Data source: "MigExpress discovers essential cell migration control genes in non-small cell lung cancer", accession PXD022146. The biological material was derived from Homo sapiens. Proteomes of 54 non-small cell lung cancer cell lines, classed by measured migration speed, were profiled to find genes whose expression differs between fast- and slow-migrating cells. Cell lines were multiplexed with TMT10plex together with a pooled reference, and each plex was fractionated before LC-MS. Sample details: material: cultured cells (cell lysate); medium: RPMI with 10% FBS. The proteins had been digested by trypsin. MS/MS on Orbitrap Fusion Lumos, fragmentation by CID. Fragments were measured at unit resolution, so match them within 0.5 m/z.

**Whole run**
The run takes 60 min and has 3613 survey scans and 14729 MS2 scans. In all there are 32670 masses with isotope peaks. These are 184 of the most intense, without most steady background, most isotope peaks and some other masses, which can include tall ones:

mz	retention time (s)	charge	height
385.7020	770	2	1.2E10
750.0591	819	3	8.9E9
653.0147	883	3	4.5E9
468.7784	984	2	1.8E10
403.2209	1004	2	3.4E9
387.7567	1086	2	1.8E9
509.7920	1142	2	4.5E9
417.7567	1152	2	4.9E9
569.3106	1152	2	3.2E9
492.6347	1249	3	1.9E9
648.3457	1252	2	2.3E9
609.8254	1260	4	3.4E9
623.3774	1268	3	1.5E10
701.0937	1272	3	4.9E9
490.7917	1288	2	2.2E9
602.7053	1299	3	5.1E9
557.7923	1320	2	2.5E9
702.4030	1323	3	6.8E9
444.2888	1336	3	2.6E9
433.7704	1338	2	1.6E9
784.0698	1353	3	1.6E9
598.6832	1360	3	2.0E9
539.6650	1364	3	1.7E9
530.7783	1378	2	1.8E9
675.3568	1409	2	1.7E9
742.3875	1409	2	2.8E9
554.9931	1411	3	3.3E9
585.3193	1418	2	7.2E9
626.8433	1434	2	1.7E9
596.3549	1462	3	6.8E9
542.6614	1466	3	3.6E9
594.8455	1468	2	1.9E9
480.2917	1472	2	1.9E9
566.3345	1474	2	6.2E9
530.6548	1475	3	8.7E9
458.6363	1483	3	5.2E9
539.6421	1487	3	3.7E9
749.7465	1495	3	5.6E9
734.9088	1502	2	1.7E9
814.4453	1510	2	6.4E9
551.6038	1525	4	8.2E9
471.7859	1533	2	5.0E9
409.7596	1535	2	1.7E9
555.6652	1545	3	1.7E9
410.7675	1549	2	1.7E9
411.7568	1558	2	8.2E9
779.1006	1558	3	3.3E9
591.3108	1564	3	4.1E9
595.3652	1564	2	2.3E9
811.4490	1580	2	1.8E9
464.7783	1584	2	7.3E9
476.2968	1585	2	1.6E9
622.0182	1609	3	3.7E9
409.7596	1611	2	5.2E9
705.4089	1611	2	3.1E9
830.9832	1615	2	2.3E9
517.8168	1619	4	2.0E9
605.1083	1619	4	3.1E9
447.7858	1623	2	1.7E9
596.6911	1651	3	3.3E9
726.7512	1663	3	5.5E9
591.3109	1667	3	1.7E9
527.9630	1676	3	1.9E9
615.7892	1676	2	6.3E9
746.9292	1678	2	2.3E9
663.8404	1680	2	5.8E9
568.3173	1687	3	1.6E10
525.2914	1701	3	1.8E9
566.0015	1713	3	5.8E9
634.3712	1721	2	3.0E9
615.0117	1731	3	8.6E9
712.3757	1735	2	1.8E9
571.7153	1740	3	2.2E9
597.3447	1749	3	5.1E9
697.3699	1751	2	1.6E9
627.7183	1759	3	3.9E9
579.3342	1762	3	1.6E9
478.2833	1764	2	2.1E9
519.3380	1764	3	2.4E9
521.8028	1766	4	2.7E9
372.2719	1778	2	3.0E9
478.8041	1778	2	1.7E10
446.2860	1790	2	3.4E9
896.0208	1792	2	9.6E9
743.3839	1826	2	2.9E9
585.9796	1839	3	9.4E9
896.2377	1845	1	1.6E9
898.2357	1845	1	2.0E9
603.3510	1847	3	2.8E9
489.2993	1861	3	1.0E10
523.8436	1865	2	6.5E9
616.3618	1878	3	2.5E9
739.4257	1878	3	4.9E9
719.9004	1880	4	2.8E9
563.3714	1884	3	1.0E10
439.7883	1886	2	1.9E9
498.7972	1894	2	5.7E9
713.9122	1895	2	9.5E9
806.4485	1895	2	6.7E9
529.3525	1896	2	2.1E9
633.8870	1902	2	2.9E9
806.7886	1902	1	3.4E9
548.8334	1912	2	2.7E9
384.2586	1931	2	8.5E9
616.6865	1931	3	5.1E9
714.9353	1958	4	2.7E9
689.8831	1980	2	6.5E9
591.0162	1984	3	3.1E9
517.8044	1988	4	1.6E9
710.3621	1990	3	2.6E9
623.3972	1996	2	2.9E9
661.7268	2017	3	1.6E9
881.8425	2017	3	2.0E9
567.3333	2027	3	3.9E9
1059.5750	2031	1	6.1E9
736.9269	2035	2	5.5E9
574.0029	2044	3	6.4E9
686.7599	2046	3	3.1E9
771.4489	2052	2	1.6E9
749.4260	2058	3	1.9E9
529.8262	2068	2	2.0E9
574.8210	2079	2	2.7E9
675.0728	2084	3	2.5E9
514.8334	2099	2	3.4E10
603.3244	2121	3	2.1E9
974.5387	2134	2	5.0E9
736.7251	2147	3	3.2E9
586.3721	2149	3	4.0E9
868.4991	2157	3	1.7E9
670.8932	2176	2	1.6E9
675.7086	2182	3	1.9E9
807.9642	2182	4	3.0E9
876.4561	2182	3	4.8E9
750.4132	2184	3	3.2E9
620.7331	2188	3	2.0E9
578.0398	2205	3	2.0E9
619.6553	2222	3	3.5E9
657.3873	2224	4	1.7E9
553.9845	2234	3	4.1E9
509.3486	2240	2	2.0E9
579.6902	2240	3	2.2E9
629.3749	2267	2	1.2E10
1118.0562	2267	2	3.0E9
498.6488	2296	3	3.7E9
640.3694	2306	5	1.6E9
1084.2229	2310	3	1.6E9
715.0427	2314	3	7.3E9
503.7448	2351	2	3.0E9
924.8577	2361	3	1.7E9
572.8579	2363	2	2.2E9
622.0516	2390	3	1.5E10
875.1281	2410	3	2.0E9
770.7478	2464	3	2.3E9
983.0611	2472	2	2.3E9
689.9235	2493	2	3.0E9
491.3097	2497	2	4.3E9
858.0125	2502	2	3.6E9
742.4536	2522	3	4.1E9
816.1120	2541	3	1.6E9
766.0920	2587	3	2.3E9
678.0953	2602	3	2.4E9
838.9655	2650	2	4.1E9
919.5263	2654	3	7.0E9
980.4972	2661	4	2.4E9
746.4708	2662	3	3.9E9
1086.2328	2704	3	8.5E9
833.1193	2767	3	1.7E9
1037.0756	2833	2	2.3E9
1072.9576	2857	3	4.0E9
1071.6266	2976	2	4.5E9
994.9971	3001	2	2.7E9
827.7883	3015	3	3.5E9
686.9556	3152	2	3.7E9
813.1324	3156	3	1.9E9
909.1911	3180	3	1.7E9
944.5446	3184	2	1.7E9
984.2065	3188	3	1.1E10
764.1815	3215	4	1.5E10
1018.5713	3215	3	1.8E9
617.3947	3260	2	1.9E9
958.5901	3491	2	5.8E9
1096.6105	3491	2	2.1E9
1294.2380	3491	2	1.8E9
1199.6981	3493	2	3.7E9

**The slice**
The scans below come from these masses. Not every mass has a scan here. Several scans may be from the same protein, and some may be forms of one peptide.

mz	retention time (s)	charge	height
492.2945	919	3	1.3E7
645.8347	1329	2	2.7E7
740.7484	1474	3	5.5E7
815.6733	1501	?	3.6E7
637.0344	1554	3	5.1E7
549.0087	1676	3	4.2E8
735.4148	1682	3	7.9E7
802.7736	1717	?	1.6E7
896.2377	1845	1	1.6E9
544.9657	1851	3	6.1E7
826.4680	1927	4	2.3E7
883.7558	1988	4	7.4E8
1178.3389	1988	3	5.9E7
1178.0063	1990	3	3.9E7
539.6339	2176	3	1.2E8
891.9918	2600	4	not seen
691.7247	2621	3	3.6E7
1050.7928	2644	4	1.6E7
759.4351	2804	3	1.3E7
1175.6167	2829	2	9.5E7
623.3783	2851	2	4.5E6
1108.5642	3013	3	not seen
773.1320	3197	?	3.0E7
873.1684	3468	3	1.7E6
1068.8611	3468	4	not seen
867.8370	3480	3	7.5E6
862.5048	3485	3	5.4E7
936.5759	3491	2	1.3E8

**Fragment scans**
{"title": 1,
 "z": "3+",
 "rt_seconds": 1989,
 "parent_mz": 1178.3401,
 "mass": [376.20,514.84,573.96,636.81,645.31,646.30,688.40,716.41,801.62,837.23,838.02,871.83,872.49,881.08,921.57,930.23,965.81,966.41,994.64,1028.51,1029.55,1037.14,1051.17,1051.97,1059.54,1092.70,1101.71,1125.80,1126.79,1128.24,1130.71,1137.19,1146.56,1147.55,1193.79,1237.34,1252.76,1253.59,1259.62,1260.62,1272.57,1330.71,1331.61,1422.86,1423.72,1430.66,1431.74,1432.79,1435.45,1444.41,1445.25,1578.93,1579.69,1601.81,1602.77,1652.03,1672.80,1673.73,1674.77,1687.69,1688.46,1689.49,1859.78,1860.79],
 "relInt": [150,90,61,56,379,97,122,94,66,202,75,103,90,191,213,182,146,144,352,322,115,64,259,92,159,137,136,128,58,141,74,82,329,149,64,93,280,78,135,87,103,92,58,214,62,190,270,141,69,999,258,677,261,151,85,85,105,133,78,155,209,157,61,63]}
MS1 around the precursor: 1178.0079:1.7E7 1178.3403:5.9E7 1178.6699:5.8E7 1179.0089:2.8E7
Peak assignments: 376.20 -> y1 +K(+229.16), 645.31 -> y4 +PGD, 1059.54 -> y6 +GK(+229.16), 1146.56 -> y7 +S, 573.96 -> y7++, 1259.62 -> y8 +I, 1330.71 -> y9 +A, 1431.74 -> y10 +T, 801.62 -> y12++ +GI, 1672.80 -> y13 +A, 1130.71 -> y20++, 1252.76 -> y22++ +MI, 1422.86 -> y25++ +PQD, 688.40 -> b2 +(+229.16)-TK(+229.16), 1028.51 -> b5 +PQD, 514.84 -> b5++, 1272.57 -> b7 +MI, 636.81 -> b7++, 1430.66 -> b9 +SA, 1673.73 -> b12 +GGE, 881.08 -> b13++ +S, 1859.78 -> b14 +V, 965.81 -> b15++ +A, 1051.17 -> b17++ +GI, 1101.71 -> b18++ +T, 1137.19 -> b19++ +A, 1193.79 -> b20++ +I, 1237.34 -> b21++ +S, 1444.41 -> b23++ +GK(+229.16), 1578.93 -> b26++ +PGD, 871.83 -> b13-H2O++, 1092.70 -> b18-H2O++, 1128.24 -> b19-H2O++, 1435.45 -> b23-H2O++, 716.41 -> y10++ or b9++, 837.23 -> y13++ or b12++, 921.57 -> b14-H2O++ or y15-NH3++, 930.23 -> y15++ or b14++, 994.64 -> y16++ or b16++, 1601.81 -> y12 or y26++, 646.30 -> y4 13C, 1029.55 -> b5 13C, 1147.55 -> y7 13C, 1260.62 -> y8 13C, 1331.61 -> y9 13C, 1432.79 -> y10 13C, 1674.77 -> b12 13C, 1860.79 -> b14 13C
ID: (+229.16)-TK(+229.16)PQDMISAGGESVAGITAISGK(+229.16)PGDK(+229.16) via the M+1 peak - 0.99
Protein: Calpastatin (CAST, P20810)

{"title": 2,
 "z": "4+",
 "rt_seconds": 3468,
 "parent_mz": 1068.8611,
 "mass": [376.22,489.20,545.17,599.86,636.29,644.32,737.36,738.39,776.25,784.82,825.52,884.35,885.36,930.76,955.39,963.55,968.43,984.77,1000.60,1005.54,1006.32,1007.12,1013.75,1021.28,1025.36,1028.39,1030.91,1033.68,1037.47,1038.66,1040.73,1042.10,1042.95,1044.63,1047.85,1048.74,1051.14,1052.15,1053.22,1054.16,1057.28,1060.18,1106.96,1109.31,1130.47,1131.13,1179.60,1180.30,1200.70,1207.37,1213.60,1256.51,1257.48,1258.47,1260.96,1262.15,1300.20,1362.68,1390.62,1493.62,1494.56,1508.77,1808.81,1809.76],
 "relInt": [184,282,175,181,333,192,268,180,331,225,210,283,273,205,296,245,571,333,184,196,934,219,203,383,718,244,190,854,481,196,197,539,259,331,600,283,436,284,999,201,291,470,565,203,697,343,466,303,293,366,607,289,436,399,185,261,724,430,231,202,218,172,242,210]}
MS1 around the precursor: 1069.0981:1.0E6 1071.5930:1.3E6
Peak assignments: 376.22 -> y1 +K(+229.16), 489.20 -> y2 +L, 636.29 -> y3 +F, 737.36 -> y4 +T, 884.35 -> y5 +F, 955.39 -> y6 +A, 1200.70 -> y9 +GGM, 784.82 -> b10++, 930.76 -> b18+++, 968.43 -> b19+++ +I, 1508.77 -> b20++ +I, 1006.32 -> b20+++, 1025.36 -> b21+++ +G, 1106.96 -> b24+++ +GGM, 1130.47 -> b25+++ +A, 1179.60 -> b26+++ +F, 1262.15 -> b28+++ +TF, 1257.48 -> b16++ or y10
ID: (+229.16)-VADK(+229.16)IQLINNM(+15.99)LDK(+229.16)VNEM(+15.99)IIGGGMAFTFLK(+229.16) - 0.60 or (+229.16)-VADK(+229.16)IQLINNM(+15.99)LDK(+229.16)VNEMIIGGGM(+15.99)AFTFLK(+229.16) - 0.20 or (+229.16)-VADK(+229.16)IQLINNMLDK(+229.16)VNEM(+15.99)IIGGGM(+15.99)AFTFLK(+229.16) - 0.05
The site of the modification is ambiguous.
Protein: Phosphoglycerate kinase 1 (PGK1, P00558)

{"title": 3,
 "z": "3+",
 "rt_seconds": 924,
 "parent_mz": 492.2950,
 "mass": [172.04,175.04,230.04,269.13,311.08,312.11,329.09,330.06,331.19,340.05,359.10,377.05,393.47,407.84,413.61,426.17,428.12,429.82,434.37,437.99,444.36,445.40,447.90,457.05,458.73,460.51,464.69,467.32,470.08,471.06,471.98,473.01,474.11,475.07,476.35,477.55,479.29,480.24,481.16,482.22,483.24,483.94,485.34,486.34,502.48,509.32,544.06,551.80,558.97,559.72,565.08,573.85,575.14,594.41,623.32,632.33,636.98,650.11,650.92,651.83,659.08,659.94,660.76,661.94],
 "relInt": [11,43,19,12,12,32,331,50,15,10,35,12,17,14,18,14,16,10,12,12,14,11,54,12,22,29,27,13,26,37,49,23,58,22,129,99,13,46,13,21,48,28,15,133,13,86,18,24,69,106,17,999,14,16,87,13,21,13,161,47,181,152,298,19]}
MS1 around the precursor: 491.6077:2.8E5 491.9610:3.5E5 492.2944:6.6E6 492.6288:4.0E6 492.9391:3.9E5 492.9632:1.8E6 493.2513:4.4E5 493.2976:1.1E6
Peak assignments: 175.04 -> y1 +R, 329.09 -> y3 +PG, 458.73 -> y6++ +TK(+229.16)E, 359.10 -> b1 +(+229.16)-E, 509.32 -> b5++, 573.85 -> b6++ +E, 650.92 -> b8++ +PG, 312.11 -> y3-NH3, 486.34 -> p-H2O+++
ID: (+229.16)-ELSTK(+229.16)EPGR - 0.99
Protein: Ataxin-2-like protein (ATXN2L, Q8WWM7)

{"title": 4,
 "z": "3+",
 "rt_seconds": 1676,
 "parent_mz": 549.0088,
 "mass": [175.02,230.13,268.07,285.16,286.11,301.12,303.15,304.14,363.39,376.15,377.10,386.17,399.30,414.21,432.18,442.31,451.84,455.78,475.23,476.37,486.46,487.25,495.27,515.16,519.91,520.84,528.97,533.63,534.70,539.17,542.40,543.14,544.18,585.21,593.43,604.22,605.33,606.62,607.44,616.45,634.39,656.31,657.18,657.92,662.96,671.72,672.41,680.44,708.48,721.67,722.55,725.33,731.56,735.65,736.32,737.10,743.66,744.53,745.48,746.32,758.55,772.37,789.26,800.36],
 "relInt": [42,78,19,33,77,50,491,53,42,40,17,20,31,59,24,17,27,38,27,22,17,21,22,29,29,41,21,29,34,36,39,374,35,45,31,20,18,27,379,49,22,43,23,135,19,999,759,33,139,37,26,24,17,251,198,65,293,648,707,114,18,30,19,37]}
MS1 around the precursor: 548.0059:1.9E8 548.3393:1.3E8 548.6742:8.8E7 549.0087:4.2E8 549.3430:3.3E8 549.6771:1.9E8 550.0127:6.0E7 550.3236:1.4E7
Peak assignments: 175.02 -> y1 +R, 303.15 -> y2 +Q, 432.18 -> y3 +E, 451.84 -> y5++ +LK(+229.16), 495.27 -> y6++ +S, 616.45 -> y8++ +EL, 301.12 -> b1 +(+229.16)-A, 414.21 -> b2 +I, 656.31 -> b4 +EL, 607.44 -> b7++ +SLK(+229.16), 671.72 -> b8++ +E, 735.65 -> b9++ +Q, 286.11 -> y2-NH3, 772.37 -> y4-NH3, 725.33 -> b5-H2O, 657.18 -> b4 13C
ID: (+229.16)-AIELSLK(+229.16)EQR - 0.99
Protein: Signal transducing adapter molecule 1 (STAM, Q92783)

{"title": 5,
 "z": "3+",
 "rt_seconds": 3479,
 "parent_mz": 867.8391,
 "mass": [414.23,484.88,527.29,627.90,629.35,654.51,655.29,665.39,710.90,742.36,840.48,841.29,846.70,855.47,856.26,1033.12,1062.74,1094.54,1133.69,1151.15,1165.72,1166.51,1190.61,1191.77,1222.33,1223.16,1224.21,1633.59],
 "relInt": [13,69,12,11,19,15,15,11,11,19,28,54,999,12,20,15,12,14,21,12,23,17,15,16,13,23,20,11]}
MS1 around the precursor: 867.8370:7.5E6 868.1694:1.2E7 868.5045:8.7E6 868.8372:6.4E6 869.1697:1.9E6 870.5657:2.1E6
Peak assignments: 629.35 -> y3 +K(+229.16)PR, 742.36 -> y4 +L, 855.47 -> y5 +I, 484.88 -> y6++ +L, 527.29 -> b3 +(+229.16)-AIL, 856.26 -> b6 +QNS, 1165.72 -> b16++
ID: (+229.16)-AILQNSWTEVM(+15.99)DLILK(+229.16)PR - 0.90
Protein: Pseudouridylate synthase 7 homolog (PUS7, Q96PZ0)

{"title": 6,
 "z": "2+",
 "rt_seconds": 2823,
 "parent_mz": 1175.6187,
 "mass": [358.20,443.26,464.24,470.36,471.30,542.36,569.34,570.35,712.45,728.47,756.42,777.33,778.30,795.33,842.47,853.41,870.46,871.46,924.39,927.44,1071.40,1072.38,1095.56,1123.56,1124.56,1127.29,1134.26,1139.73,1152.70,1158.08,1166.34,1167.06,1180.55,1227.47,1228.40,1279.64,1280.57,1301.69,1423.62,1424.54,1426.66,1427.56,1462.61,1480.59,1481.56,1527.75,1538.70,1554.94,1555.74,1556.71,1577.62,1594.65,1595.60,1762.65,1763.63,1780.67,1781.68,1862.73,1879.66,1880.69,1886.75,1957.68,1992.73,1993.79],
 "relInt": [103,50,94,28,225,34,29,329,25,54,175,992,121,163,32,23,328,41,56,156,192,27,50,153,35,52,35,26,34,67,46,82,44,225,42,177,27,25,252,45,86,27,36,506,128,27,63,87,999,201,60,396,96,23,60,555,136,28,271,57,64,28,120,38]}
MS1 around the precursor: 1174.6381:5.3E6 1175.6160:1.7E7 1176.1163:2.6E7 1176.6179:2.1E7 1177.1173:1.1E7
Peak assignments: 464.24 -> y4, 795.33 -> y6 +W(+15.99)E, 924.39 -> y7 +E, 1071.40 -> y8 +F, 1227.47 -> y10 +GV, 1423.62 -> y12 +PV, 712.45 -> y12++, 1480.59 -> y13 +G, 1594.65 -> y14 +N, 1780.67 -> y15 +W, 1879.66 -> y16 +V, 1992.73 -> y17 +I, 358.20 -> b1 +(+229.16)-Q, 471.30 -> b2 +I, 570.35 -> b3 +V, 756.42 -> b4 +W, 870.46 -> b5 +N, 927.44 -> b6 +G, 1123.56 -> b8 +PV, 1180.55 -> b9 +G, 1279.64 -> b10 +V, 1426.66 -> b11 +F, 1555.74 -> b12 +E, 1886.75 -> b14 +W(+15.99)E, 777.33 -> y6-H2O, 1462.61 -> y13-H2O, 1577.62 -> y14-NH3, 1762.65 -> y15-H2O, 1862.73 -> y16-NH3, 853.41 -> b5-NH3, 1538.70 -> b12-NH3, 443.26 -> a2, 542.36 -> a3, 728.47 -> a4, 842.47 -> a5, 1095.56 -> a8, 1527.75 -> a12, 871.46 -> b5 13C, 1072.38 -> y8 13C, 1124.56 -> b8 13C, 1228.40 -> y10 13C, 1280.57 -> b10 13C, 1424.54 -> y12 13C, 1427.56 -> b11 13C, 1481.56 -> y13 13C, 1556.71 -> b12 13C, 1595.60 -> y14 13C, 1781.68 -> y15 13C, 1880.69 -> y16 13C, 1993.79 -> y17 13C
ID: (+229.16)-QIVWNGPVGVFEW(+15.99)EAFAR - 0.65
Protein: Phosphoglycerate kinase 1 (PGK1, P00558), if the peptide is right

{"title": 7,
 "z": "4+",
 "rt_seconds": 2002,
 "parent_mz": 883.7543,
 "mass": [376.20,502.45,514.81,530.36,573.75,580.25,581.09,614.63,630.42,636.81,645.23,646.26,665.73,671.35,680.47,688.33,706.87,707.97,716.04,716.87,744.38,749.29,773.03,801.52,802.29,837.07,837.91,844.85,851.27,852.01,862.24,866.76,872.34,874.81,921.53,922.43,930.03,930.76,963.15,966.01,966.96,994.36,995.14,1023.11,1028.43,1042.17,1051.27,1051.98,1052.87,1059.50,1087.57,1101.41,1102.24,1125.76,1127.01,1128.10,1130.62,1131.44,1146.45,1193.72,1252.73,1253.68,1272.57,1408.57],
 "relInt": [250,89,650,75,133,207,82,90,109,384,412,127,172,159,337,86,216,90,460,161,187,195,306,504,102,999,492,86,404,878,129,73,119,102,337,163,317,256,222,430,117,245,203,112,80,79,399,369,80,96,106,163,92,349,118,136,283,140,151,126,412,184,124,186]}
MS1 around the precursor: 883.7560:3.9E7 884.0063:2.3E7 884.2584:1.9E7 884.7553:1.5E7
Peak assignments: 376.20 -> y1 +K(+229.16), 645.23 -> y4 +PGD, 1059.50 -> y6 +GK(+229.16), 1146.45 -> y7 +S, 630.42 -> y8++ +I, 801.52 -> y12++, 837.07 -> y13++ +A, 930.03 -> y15++ +SV, 1023.11 -> y17++ +GE, 1051.98 -> y18++ +G, 1087.57 -> y19++ +A, 1130.62 -> y20++ +S, 1252.73 -> y22++ +MI, 688.33 -> b2 +(+229.16)-TK(+229.16), 1028.43 -> b5 +PQD, 514.81 -> b5++, 580.25 -> b6++ +M, 1272.57 -> b7 +I, 636.81 -> b7++, 680.47 -> b8++ +S, 716.04 -> b9++ +A, 744.38 -> b10++ +G, 930.76 -> b14++, 966.01 -> b15++ +A, 1051.27 -> b17++ +GI, 1193.72 -> b20++ +TAI, 1042.17 -> b17-H2O++, 1128.10 -> b19-H2O++, 671.35 -> b2-NH3 or b8-H2O++, 773.03 -> b11++ or y11++, 994.36 -> b16++ or y16++, 646.26 -> y4 13C
ID: (+229.16)-TK(+229.16)PQDMISAGGESVAGITAISGK(+229.16)PGDK(+229.16) - 0.99
Protein: Calpastatin (CAST, P20810)

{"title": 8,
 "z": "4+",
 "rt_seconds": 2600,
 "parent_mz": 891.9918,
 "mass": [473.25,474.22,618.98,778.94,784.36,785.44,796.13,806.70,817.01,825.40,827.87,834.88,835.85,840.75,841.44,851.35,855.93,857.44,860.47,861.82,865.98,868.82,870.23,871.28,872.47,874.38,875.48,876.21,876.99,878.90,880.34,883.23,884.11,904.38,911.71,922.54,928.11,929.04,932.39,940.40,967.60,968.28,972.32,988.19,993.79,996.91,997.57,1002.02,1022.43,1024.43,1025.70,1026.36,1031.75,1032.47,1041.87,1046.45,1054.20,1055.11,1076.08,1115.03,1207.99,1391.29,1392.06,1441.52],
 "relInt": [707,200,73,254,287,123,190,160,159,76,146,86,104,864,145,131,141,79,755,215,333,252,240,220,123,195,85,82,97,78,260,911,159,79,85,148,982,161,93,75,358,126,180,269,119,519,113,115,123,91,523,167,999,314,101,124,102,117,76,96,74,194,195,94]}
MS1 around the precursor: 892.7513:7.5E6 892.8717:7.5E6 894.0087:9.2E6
Peak assignments: none
ID: no confident match

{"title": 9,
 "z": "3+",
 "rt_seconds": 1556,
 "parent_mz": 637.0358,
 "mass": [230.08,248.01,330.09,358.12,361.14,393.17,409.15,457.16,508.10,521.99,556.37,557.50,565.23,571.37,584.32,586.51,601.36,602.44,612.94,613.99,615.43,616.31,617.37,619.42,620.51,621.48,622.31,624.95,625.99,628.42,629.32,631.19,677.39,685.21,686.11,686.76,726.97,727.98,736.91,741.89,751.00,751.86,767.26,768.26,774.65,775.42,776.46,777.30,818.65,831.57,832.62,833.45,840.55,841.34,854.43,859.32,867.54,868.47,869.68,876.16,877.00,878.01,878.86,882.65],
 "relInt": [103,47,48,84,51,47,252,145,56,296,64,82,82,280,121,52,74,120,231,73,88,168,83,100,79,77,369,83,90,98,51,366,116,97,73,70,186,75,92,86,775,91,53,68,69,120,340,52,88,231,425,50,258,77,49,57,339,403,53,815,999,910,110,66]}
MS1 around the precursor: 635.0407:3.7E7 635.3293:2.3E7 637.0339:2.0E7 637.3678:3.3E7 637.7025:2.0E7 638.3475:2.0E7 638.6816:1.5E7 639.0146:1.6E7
Peak assignments: 409.15 -> y3 +YAR, 768.26 -> y6 +ETE, 867.54 -> y7 +V, 612.94 -> y8++ +K(+229.16), 726.97 -> y10++ +VE, 776.46 -> y11++ +V, 358.12 -> b1 +(+229.16)-Q, 457.16 -> b2 +V, 556.37 -> b3 +V, 685.21 -> b4 +E, 521.99 -> b5++ +K(+229.16), 571.37 -> b6++ +V, 751.00 -> b9++ +ETE, 832.62 -> b10++ +Y, 868.47 -> b11++ +A, 741.89 -> b9-H2O++, 330.09 -> a1, 677.39 -> y9++ or b8-H2O++, 631.19 -> p-H2O+++
ID: (+229.16)-QVVEK(+229.16)VETEYAR - 0.99
Protein: Transcriptional enhancer factor TEF-3 (TEAD4, Q15561) (or a close relative)

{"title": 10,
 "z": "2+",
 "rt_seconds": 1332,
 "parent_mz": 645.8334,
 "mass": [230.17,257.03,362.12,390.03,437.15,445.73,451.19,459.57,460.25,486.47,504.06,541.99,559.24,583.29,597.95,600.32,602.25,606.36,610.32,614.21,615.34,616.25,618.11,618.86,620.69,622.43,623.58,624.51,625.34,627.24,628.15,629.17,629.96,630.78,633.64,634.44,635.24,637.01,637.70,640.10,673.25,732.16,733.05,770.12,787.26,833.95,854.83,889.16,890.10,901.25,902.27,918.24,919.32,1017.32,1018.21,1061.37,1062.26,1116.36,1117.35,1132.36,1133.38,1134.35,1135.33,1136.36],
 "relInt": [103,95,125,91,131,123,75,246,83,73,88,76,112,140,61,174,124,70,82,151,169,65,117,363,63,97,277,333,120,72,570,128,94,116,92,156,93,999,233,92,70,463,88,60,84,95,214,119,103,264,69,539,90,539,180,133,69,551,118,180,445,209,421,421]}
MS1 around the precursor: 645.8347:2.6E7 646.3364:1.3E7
Peak assignments: 559.24 -> y4, 673.25 -> y5 +N, 787.26 -> y6 +N, 451.19 -> y7++ +N, 390.03 -> b1 +(+229.16)-C(+57.02), 504.06 -> b2 +N, 618.11 -> b3 +N, 732.16 -> b4 +N, 918.24 -> b5 +W, 1017.32 -> b6 +V, 1116.36 -> b7 +V, 257.03 -> y2-NH3, 770.12 -> y6-NH3, 362.12 -> a1, 901.25 -> y7 or b5-NH3, 637.01 -> p-H2O++, 733.05 -> b4 13C, 919.32 -> b5 13C, 1018.21 -> b6 13C, 1117.35 -> b7 13C
ID: (+229.16)-C(+57.02)NNNWVVR - 0.99
Protein: E3 ubiquitin-protein ligase Midline-1 (MID1, O15344)

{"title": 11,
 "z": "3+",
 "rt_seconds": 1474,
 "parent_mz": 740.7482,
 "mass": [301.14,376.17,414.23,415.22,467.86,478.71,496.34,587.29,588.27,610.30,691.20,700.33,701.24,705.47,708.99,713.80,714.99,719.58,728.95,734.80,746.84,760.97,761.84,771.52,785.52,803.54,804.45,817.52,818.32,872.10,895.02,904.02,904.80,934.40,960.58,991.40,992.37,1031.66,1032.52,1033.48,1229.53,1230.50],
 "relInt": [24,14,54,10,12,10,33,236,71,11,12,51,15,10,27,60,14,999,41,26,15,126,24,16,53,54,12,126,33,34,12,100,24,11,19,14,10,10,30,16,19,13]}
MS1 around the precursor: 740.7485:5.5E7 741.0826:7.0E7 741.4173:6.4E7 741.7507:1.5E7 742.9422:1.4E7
Peak assignments: 587.29 -> y3 +PNK(+229.16), 700.33 -> y4 +L, 496.34 -> y7++ +GPH, 904.02 -> y14++, 301.14 -> b1 +(+229.16)-A, 414.23 -> b2 +I, 1229.53 -> b9, 760.97 -> b12++ +GPH, 817.52 -> b13++ +L, 734.80 -> p-H2O+++, 415.22 -> b2 13C, 588.27 -> y3 13C, 701.24 -> y4 13C, 1230.50 -> b9 13C
ID: (+229.16)-AIPVSQQM(+15.99)EGPHLPNK(+229.16) - 0.99
Protein: Calpastatin (CAST, P20810)

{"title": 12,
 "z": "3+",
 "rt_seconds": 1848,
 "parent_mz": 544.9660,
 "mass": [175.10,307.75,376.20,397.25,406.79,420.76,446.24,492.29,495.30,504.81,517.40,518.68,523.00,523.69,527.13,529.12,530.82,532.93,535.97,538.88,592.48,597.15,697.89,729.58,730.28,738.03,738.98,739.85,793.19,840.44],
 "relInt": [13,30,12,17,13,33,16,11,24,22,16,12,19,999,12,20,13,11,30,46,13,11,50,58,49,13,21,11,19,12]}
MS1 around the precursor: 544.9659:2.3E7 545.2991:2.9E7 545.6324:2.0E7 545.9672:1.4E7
Peak assignments: 307.75 -> b3++ +(+229.16)-IRD, 420.76 -> b5++ +LL, 730.28 -> b10++, 538.88 -> p-H2O+++
ID: (+229.16)-IRDLLPVM(+15.99)C(+57.02)DR - 0.90
Protein: Ubiquitin carboxyl-terminal hydrolase 7 (USP7, Q93009)

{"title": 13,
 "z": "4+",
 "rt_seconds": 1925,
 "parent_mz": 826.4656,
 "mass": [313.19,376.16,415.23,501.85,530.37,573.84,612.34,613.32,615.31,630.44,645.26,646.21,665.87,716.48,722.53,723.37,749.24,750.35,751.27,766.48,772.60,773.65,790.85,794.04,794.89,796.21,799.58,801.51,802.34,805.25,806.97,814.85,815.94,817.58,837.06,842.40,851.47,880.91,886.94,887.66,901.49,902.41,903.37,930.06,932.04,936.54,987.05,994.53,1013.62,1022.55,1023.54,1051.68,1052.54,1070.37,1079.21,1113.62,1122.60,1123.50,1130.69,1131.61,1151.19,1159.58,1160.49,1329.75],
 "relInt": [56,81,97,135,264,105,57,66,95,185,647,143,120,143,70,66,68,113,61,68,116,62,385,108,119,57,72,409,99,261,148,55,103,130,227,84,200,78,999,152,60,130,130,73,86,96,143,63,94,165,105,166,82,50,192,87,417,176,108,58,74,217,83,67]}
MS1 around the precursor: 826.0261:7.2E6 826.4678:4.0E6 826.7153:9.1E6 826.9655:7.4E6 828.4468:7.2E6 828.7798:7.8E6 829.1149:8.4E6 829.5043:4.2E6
Compared with scan 7, this peptide measures about 229.15 Da lighter. Recurring here: scan 7's y1, y4, y12++, y13++, y15++ and y18++. Shifted by that mass, divided by the ion's charge: scan 7's b5 to 799.58, b14++ to 815.94, b15++ to 851.47, b17++ to 936.54, b20++ to 1079.21.
Peak assignments: 376.16 -> y1 +K(+229.16), 645.26 -> y4 +PGD, 501.85 -> y5++ +K(+229.16), 573.84 -> y7++ +SG, 665.87 -> y9++ +AI, 716.48 -> y10++ +T, 801.51 -> y12++ +GI, 837.06 -> y13++ +A, 930.06 -> y15++ +SV, 994.53 -> y16++ +E, 1051.68 -> y18++ +GG, 799.58 -> b5, 766.48 -> b13++, 815.94 -> b14++ +V, 851.47 -> b15++ +A, 936.54 -> b17++ +GI, 987.05 -> b18++ +T, 1022.55 -> b19++ +A, 1079.21 -> b20++ +I, 1122.60 -> b21++ +S, 1151.19 -> b22++ +G, 1329.75 -> b23++ +K(+229.16), 806.97 -> b14-H2O++, 842.40 -> b15-H2O++, 1013.62 -> b19-H2O++, 530.37 -> y3-H2O or y6++, 886.94 -> y14++ or b23+++, 1113.62 -> b8-NH3 or b21-H2O++, 1130.69 -> b8 or y20++, 646.21 -> y4 13C
ID: TK(+229.16)PQDMISAGGESVAGITAISGK(+229.16)PGDK(+229.16) - 0.99
Protein: Calpastatin (CAST, P20810)

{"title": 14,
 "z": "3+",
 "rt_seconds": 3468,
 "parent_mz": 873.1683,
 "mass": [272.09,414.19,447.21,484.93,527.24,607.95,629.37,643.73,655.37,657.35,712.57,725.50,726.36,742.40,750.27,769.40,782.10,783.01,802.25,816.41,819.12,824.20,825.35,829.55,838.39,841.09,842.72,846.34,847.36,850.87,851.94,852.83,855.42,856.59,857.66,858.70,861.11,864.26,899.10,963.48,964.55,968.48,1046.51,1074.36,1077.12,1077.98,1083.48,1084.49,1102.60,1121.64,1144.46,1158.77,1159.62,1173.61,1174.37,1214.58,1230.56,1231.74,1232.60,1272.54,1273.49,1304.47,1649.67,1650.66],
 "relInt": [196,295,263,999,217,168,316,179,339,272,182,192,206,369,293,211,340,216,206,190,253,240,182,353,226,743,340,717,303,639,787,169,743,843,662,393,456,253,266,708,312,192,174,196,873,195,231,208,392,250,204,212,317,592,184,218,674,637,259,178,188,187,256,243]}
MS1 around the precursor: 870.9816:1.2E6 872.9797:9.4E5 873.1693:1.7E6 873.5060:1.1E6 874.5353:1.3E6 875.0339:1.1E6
Relative to scan 5, this peptide measures about 15.99 Da heavier. The peaks in common include scan 5's b3, b6, y3, y4, y5 and y6++. Shifted by that mass, divided by the ion's charge: scan 5's b16++ to 1173.61.
Peak assignments: 272.09 -> y2 +PR, 629.37 -> y3 +K(+229.16), 742.40 -> y4 +L, 855.42 -> y5 +I, 968.48 -> y6 +L, 484.93 -> y6++, 1083.48 -> y7 +D, 1214.58 -> y8 +M, 607.95 -> y8++, 657.35 -> y9++ +V, 1102.60 -> y16++, 1159.62 -> y17++ +I, 414.19 -> b2 +(+229.16)-AI, 527.24 -> b3 +L, 655.37 -> b4 +Q, 769.40 -> b5 +N, 856.59 -> b6 +S, 1074.36 -> b7 +W(+31.99), 1304.47 -> b9 +TE, 1649.67 -> b12 +VMD, 1173.61 -> b16++, 725.50 -> y4-NH3, 643.73 -> b9-H2O++, 816.41 -> b12-H2O++, 838.39 -> b6-H2O or y5-NH3, 1046.51 -> y15++ or a7, 1650.66 -> b12 13C
ID: (+229.16)-AILQNSW(+31.99)TEVMDLILK(+229.16)PR - 0.90
Protein: Pseudouridylate synthase 7 homolog (PUS7, Q96PZ0)

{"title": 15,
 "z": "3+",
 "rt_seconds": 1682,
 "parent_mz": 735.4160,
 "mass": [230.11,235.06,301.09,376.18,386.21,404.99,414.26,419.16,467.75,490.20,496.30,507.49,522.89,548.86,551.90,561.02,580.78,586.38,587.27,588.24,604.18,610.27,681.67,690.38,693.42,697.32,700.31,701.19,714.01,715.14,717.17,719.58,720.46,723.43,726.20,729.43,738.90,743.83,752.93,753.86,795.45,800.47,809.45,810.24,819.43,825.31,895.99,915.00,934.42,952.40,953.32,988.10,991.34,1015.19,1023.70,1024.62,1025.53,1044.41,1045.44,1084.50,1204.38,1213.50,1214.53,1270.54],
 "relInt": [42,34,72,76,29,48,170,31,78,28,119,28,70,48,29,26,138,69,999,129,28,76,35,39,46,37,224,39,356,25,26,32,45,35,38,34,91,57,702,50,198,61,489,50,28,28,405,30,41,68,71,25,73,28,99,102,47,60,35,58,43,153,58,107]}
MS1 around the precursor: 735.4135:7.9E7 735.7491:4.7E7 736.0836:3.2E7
Relative to scan 11, the neutral mass is about 16.00 Da lighter. The peaks in common include that scan's b1, b2, y3, y4 and y7++. Shifted by that mass, divided by the ion's charge: scan 11's b9 to 1213.50, b12++ to 752.93, b13++ to 809.45, y14++ to 895.99.
Peak assignments: 376.18 -> y1 +K(+229.16), 490.20 -> y2 +N, 587.27 -> y3 +P, 700.31 -> y4 +L, 419.16 -> y5++ +H, 934.42 -> y6 +P, 467.75 -> y6++, 496.30 -> y7++ +G, 690.38 -> y10++ +QME, 895.99 -> y14++, 952.40 -> y15++ +I, 301.09 -> b1 +(+229.16)-A, 414.26 -> b2 +I, 610.27 -> b4 +PV, 697.32 -> b5 +S, 825.31 -> b6 +Q, 1084.50 -> b8 +QM, 1213.50 -> b9 +E, 1270.54 -> b10 +G, 752.93 -> b12++ +PH, 809.45 -> b13++ +L, 915.00 -> b15++ +PN, 819.43 -> y5-H2O, 386.21 -> a2, 588.24 -> y3 13C, 701.19 -> y4 13C, 1214.53 -> b9 13C
ID: (+229.16)-AIPVSQQMEGPHLPNK(+229.16) - 0.99
Protein: Calpastatin (CAST, P20810)

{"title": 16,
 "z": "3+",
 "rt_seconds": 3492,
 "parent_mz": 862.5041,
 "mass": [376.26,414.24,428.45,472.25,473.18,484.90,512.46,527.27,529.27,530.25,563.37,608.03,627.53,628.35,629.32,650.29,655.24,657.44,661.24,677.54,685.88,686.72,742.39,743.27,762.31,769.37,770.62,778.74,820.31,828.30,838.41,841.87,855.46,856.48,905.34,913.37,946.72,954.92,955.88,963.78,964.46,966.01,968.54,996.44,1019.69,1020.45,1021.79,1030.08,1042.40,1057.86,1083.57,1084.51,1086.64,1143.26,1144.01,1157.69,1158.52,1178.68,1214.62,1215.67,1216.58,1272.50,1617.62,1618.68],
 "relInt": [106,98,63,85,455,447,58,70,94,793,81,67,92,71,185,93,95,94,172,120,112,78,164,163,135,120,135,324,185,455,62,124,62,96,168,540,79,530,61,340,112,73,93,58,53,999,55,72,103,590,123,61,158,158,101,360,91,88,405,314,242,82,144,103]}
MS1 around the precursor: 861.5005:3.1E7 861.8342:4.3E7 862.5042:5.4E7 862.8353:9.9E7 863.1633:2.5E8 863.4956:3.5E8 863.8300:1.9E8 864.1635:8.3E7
Relative to scan 5, this peptide measures about 16.01 Da lighter. Shared peaks include scan 5's b3, y3, y4, y5 and y6++. Shifted by that mass, divided by the ion's charge: that scan's b16++ to 1157.69.
Peak assignments: 629.32 -> y3 +K(+229.16)PR, 742.39 -> y4 +L, 855.46 -> y5 +I, 968.54 -> y6 +L, 484.90 -> y6++, 1083.57 -> y7 +D, 1214.62 -> y8 +M, 608.03 -> y8++, 657.44 -> y9++ +V, 966.01 -> y14++, 1030.08 -> y15++ +Q, 1086.64 -> y16++ +L, 1143.26 -> y17++ +I, 762.31 -> y17+++, 414.24 -> b2 +(+229.16)-AI, 527.27 -> b3 +L, 655.24 -> b4 +Q, 769.37 -> b5 +N, 1042.40 -> b7 +SW, 1272.50 -> b9 +TE, 1617.62 -> b12 +VMD, 1157.69 -> b16++, 677.54 -> b10-H2O++, 913.37 -> b14-H2O++, 1084.51 -> y7 13C, 1215.67 -> y8 13C, 1618.68 -> b12 13C
ID: (+229.16)-AILQNSWTEVMDLILK(+229.16)PR - 0.99
Protein: Pseudouridylate synthase 7 homolog (PUS7, Q96PZ0)

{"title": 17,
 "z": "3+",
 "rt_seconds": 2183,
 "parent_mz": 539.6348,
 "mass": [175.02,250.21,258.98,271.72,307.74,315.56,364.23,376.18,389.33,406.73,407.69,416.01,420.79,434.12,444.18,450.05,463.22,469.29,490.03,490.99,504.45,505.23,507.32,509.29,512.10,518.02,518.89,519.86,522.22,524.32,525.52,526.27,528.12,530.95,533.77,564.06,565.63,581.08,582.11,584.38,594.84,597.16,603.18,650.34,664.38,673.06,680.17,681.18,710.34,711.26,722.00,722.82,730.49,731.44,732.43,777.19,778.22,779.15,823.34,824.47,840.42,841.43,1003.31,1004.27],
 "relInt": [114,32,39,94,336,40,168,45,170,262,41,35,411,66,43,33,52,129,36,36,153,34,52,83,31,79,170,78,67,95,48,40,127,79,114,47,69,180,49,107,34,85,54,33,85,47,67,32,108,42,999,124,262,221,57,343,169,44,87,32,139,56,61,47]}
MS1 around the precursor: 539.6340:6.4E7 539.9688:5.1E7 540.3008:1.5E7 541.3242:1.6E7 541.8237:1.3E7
Compared with scan 12, this peptide measures about 15.99 Da lighter. The peaks in common include scan 12's b3++ and b5++. Shifted by that mass, divided by the ion's charge: scan 12's b10++ to 722.00.
Peak assignments: 175.02 -> y1 +R, 450.05 -> y3 +C(+57.02)D, 581.08 -> y4 +M, 680.17 -> y5 +V, 777.19 -> y6 +P, 389.33 -> y6++, 1003.31 -> y8 +LL, 250.21 -> b2++ +(+229.16)-IR, 307.74 -> b3++ +D, 364.23 -> b4++ +L, 840.42 -> b5 +L, 420.79 -> b5++, 469.29 -> b6++ +P, 518.89 -> b7++ +V, 584.38 -> b8++ +M, 664.38 -> b9++ +C(+57.02), 722.00 -> b10++ +D, 564.06 -> y4-NH3, 597.16 -> b3-NH3, 710.34 -> b4-NH3, 533.77 -> p-H2O+++, 582.11 -> y4 13C, 681.18 -> y5 13C, 711.26 -> b4-NH3 13C, 778.22 -> y6 13C, 841.43 -> b5 13C, 1004.27 -> y8 13C
ID: (+229.16)-IRDLLPVMC(+57.02)DR - 0.99
Protein: Ubiquitin carboxyl-terminal hydrolase 7 (USP7, Q93009)

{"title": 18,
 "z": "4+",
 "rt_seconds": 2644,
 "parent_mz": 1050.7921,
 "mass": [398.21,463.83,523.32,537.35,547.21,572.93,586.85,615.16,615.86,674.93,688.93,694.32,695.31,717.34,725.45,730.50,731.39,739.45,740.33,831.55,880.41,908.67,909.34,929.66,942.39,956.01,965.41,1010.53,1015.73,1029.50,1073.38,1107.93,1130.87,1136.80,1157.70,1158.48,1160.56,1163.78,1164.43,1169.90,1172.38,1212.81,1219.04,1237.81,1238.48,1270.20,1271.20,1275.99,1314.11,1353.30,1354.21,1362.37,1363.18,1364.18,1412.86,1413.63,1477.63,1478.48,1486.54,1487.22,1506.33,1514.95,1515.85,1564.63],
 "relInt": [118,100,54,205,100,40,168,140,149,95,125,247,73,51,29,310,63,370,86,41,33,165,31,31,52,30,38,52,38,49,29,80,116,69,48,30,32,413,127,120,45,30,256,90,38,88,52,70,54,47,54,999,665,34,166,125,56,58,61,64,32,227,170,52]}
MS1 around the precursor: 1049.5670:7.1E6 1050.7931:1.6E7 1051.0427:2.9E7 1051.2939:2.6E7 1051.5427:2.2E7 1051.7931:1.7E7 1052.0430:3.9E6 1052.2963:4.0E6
Peak assignments: 547.21 -> y3 +GNK(+229.16), 694.32 -> y4 +F, 1270.20 -> y22++, 1362.37 -> y24++ +PS, 908.67 -> y24+++, 1412.86 -> y25++ +T, 942.39 -> y25+++, 1486.54 -> y26++ +F, 1514.95 -> y27++ +G, 1564.63 -> y28++ +V, 398.21 -> b5++, 463.83 -> b6++ +M, 1073.38 -> b7 +F, 537.35 -> b7++, 586.85 -> b8++ +V, 615.16 -> b9++ +G, 688.93 -> b10++ +F, 739.45 -> b11++ +T, 831.55 -> b13++ +PS, 929.66 -> b15++ +PV, 1107.93 -> b29+++, 1169.90 -> b31+++ +SV, 1353.30 -> y24-H2O++, 730.50 -> b11-H2O++, 695.31 -> y4 13C
ID: (+229.16)-TPTHEMFVGFTPSPVAQPHPSAGLNVDFESVFGNK(+229.16) - 0.99
Protein: Phosphatidylinositol-binding clathrin assembly protein (PICALM, Q13492)

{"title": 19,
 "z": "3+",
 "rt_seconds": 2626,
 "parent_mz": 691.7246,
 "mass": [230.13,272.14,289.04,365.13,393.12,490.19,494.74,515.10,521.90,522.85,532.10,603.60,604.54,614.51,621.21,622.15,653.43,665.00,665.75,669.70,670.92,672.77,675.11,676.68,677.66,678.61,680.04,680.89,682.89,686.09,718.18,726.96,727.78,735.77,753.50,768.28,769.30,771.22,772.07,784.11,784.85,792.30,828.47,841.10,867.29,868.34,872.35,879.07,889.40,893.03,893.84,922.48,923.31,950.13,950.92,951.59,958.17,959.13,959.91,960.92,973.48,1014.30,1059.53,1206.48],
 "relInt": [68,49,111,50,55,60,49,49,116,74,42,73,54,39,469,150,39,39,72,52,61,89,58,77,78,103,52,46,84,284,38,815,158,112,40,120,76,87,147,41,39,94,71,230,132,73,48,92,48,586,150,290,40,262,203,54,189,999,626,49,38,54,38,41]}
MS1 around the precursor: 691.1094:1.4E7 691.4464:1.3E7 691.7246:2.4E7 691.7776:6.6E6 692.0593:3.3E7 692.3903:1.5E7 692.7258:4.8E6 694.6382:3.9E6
Peak assignments: 289.04 -> y2 +NR, 532.10 -> y4 +NE, 889.40 -> y5 +K(+229.16), 494.74 -> y6++ +V, 1059.53 -> y7 +A, 1206.48 -> y8 +F, 653.43 -> y9++ +V, 726.96 -> y10++ +F, 841.10 -> y12++ +LD, 393.12 -> b1 +(+229.16)-Y, 621.21 -> b3 +LD, 768.28 -> b4 +F, 867.29 -> b5 +V, 1014.30 -> b6 +F, 771.22 -> b9++ +AVK(+229.16), 828.47 -> b10++ +N, 893.03 -> b11++ +E, 950.13 -> b12++ +N, 515.10 -> y4-NH3, 872.35 -> y5-NH3, 365.13 -> a1, 622.15 -> b3 13C, 769.30 -> b4 13C, 868.34 -> b5 13C
ID: (+229.16)-YLDFVFAVK(+229.16)NENR - 0.99
Protein: Lysosome-associated membrane glycoprotein 2 (LAMP2, P13473)

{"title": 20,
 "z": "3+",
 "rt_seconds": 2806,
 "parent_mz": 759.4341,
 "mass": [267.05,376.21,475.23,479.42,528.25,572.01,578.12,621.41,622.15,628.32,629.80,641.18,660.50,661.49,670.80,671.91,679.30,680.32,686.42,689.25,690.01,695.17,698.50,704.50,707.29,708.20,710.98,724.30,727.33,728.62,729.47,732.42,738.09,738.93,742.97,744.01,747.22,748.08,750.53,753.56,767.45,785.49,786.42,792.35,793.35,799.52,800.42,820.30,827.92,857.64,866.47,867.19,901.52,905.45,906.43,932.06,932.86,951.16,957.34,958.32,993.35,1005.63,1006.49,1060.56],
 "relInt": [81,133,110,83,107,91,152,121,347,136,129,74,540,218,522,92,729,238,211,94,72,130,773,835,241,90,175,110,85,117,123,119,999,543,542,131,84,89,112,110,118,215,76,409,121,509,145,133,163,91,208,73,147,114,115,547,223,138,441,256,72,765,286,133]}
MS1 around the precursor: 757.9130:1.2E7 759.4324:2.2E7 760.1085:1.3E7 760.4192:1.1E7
Peak assignments: 376.21 -> y1 +K(+229.16), 475.23 -> y2 +V, 622.15 -> y3 +F, 679.30 -> y4 +G, 792.35 -> y5 +I, 905.45 -> y6 +L, 660.50 -> y10++, 785.49 -> y12++ +IH, 578.12 -> b3 +(+229.16)-NFS, 707.29 -> b4 +E, 820.30 -> b5 +I, 957.34 -> b6 +H, 629.80 -> b9++ +PGM(+15.99), 686.42 -> b10++ +L, 742.97 -> b11++ +L, 799.52 -> b12++ +I, 827.92 -> b13++ +G, 901.52 -> b14++ +F, 951.16 -> b15++ +V, 689.25 -> b4-H2O, 753.56 -> p-H2O+++, 680.32 -> y4 13C, 708.20 -> b4 13C, 793.35 -> y5 13C, 958.32 -> b6 13C
ID: (+229.16)-NFSEIHPGM(+15.99)LLIGFVK(+229.16) - 0.99
Protein: Protein RRP5 homolog (PDCD11, Q14690)

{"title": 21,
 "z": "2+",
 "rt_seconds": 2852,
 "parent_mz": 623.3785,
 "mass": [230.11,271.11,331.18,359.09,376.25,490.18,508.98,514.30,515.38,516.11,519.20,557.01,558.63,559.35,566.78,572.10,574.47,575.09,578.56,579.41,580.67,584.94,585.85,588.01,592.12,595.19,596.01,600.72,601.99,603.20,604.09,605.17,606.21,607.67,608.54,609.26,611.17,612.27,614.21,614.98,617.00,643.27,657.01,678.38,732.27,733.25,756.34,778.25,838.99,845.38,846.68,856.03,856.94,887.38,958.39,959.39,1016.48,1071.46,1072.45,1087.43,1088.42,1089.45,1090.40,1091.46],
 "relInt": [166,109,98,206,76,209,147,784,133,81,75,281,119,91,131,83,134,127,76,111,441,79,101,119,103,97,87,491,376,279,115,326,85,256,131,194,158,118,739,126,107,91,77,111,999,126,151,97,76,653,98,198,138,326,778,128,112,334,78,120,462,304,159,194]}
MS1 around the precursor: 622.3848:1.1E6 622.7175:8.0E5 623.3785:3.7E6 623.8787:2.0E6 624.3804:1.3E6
Peak assignments: 514.30 -> y4, 643.27 -> y5 +E, 756.34 -> y6 +L, 887.38 -> y7 +M, 359.09 -> b1 +(+229.16)-E, 490.18 -> b2 +M, 603.20 -> b3 +L, 732.27 -> b4 +E, 845.38 -> b5 +L, 958.39 -> b6 +L, 1071.46 -> b7 +I, 271.11 -> y2-NH3, 331.18 -> a1, 614.21 -> p-H2O++, 515.38 -> y4 13C, 604.09 -> b3 13C, 733.25 -> b4 13C, 959.39 -> b6 13C, 1072.45 -> b7 13C
ID: (+229.16)-EMLELLIR - 0.99
Protein: Oligophrenin-1 (OPHN1, O60890)

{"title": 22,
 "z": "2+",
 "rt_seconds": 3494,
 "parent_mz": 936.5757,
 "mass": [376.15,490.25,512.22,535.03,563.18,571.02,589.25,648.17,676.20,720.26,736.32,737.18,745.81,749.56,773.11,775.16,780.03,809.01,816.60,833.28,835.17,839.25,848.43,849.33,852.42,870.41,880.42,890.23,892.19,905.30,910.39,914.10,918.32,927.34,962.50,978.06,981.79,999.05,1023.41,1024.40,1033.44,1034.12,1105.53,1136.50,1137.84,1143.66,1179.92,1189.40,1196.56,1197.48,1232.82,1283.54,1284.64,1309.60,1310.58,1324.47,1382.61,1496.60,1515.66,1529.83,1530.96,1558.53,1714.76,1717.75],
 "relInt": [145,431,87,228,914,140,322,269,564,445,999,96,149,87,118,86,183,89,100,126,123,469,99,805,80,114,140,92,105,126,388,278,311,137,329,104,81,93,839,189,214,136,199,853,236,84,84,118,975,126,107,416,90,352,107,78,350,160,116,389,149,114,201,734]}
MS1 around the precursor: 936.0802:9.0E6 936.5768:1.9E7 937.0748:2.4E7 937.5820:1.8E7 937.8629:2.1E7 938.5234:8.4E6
Peak assignments: 376.15 -> y1 +K(+229.16), 490.25 -> y2 +N, 589.25 -> y3 +V, 736.32 -> y4 +F, 849.33 -> y5 +L, 962.50 -> y6 +L, 1033.44 -> y7 +A, 1196.56 -> y8 +Y, 1309.60 -> y9 +I, 1529.83 -> y11 +GY, 563.18 -> b3 +(+229.16)-IGY, 676.20 -> b4 +I, 839.25 -> b5 +Y, 910.39 -> b6 +A, 1023.41 -> b7 +L, 1136.50 -> b8 +L, 1283.54 -> b9 +F, 1382.61 -> b10 +V, 1496.60 -> b11 +N, 535.03 -> a3, 648.17 -> a4, 927.34 -> p-H2O++, 737.18 -> y4 13C, 1024.40 -> b7 13C, 1197.48 -> y8 13C, 1284.64 -> b9 13C, 1310.58 -> y9 13C, 1530.96 -> y11 13C
ID: (+229.16)-IGYIYALLFVNK(+229.16) - 0.99
Protein: Glutathione S-transferase LANCL1 (LANCL1, O43813)

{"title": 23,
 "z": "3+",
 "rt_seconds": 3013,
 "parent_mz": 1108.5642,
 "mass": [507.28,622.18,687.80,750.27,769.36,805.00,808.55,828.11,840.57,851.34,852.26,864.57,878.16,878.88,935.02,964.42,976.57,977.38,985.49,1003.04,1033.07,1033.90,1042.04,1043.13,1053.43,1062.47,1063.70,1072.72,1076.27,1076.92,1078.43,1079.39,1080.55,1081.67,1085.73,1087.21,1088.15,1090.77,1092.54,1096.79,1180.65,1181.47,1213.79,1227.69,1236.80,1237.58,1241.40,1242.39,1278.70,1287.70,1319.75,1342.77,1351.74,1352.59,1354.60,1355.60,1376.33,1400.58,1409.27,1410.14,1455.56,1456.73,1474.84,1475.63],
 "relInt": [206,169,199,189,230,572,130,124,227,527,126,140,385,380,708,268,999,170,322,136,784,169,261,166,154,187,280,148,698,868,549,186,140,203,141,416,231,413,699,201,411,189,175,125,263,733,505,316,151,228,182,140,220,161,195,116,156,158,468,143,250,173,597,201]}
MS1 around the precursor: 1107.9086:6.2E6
Peak assignments: 507.28 -> y2 +MK(+229.16), 622.18 -> y3 +D, 750.27 -> y4 +Q, 851.34 -> y5 +T, 964.42 -> y6 +L, 1078.43 -> y7 +N, 1241.40 -> y8 +Y, 1354.60 -> y9 +L, 1455.56 -> y10 +T, 1096.79 -> y17++, 687.80 -> b12++, 769.36 -> b13++ +Y, 805.00 -> b14++ +A, 878.16 -> b15++ +F, 935.02 -> b16++ +L, 985.49 -> b17++ +T, 1042.04 -> b18++ +L, 1180.65 -> b20++ +YN, 1237.58 -> b21++ +L, 1287.70 -> b22++ +T, 1351.74 -> b23++ +Q, 1474.84 -> b25++ +DM, 976.57 -> b17-H2O++, 1033.07 -> b18-H2O++, 1278.70 -> b22-H2O++, 1342.77 -> b23-H2O++, 1409.27 -> y23++ or b24++, 852.26 -> y5 13C, 1079.39 -> y7 13C, 1242.39 -> y8 13C, 1355.60 -> y9 13C, 1456.73 -> y10 13C
ID: (+229.16)-GYGLC(+57.02)HGSAGNAYAFLTLYNLTQDMK(+229.16) - 0.99
Protein: Glutathione S-transferase LANCL1 (LANCL1, O43813)

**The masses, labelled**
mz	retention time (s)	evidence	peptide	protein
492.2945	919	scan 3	(+229.16)-ELSTK(+229.16)EPGR	ATXN2L
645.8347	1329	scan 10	(+229.16)-C(+57.02)NNNWVVR	MID1
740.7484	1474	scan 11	(+229.16)-AIPVSQQM(+15.99)EGPHLPNK(+229.16)	CAST
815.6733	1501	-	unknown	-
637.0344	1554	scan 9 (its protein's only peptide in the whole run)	(+229.16)-QVVEK(+229.16)VETEYAR	TEAD4 (or a close relative) (rests on one peptide)
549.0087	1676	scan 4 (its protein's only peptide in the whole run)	(+229.16)-AIELSLK(+229.16)EQR	STAM (rests on one peptide)
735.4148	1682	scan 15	(+229.16)-AIPVSQQMEGPHLPNK(+229.16)	CAST
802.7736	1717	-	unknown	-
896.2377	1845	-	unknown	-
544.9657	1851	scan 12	(+229.16)-IRDLLPVM(+15.99)C(+57.02)DR	USP7
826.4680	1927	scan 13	TK(+229.16)PQDMISAGGESVAGITAISGK(+229.16)PGDK(+229.16)	CAST
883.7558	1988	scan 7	(+229.16)-TK(+229.16)PQDMISAGGESVAGITAISGK(+229.16)PGDK(+229.16)	CAST
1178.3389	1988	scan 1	(+229.16)-TK(+229.16)PQDMISAGGESVAGITAISGK(+229.16)PGDK(+229.16) via the M+1 peak	CAST
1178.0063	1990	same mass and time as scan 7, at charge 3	(+229.16)-TK(+229.16)PQDMISAGGESVAGITAISGK(+229.16)PGDK(+229.16)	CAST
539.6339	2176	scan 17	(+229.16)-IRDLLPVMC(+57.02)DR	USP7
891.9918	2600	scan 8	unknown	-
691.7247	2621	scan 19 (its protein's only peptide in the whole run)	(+229.16)-YLDFVFAVK(+229.16)NENR	LAMP2 (rests on one peptide)
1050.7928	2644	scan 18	(+229.16)-TPTHEMFVGFTPSPVAQPHPSAGLNVDFESVFGNK(+229.16)	PICALM
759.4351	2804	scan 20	(+229.16)-NFSEIHPGM(+15.99)LLIGFVK(+229.16)	PDCD11
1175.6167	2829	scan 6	(+229.16)-QIVWNGPVGVFEW(+15.99)EAFAR (uncertain)	PGK1, if the peptide is right
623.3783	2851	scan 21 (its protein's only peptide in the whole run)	(+229.16)-EMLELLIR	OPHN1 (rests on one peptide)
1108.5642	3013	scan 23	(+229.16)-GYGLC(+57.02)HGSAGNAYAFLTLYNLTQDMK(+229.16)	LANCL1
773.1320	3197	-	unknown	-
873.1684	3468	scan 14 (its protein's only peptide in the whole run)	(+229.16)-AILQNSW(+31.99)TEVMDLILK(+229.16)PR	PUS7 (rests on one peptide)
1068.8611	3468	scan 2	(+229.16)-VADK(+229.16)IQLINNM(+15.99)LDK(+229.16)VNEM(+15.99)IIGGGMAFTFLK(+229.16) (site uncertain)	PGK1
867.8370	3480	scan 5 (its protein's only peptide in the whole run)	(+229.16)-AILQNSWTEVM(+15.99)DLILK(+229.16)PR	PUS7 (rests on one peptide)
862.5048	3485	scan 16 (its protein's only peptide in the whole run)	(+229.16)-AILQNSWTEVMDLILK(+229.16)PR	PUS7 (rests on one peptide)
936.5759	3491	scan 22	(+229.16)-IGYIYALLFVNK(+229.16)	LANCL1

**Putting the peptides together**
- Scans 1, 7, 11, 13 and 15: 2 peptides of Calpastatin (CAST, P20810). These scans cover residues 8-23 and 101-127 of its 708 residues.
- Scans 22 and 23: 2 peptides of Glutathione S-transferase LANCL1 (LANCL1, O43813). These scans cover residues 156-167 and 318-343 of its 399 residues.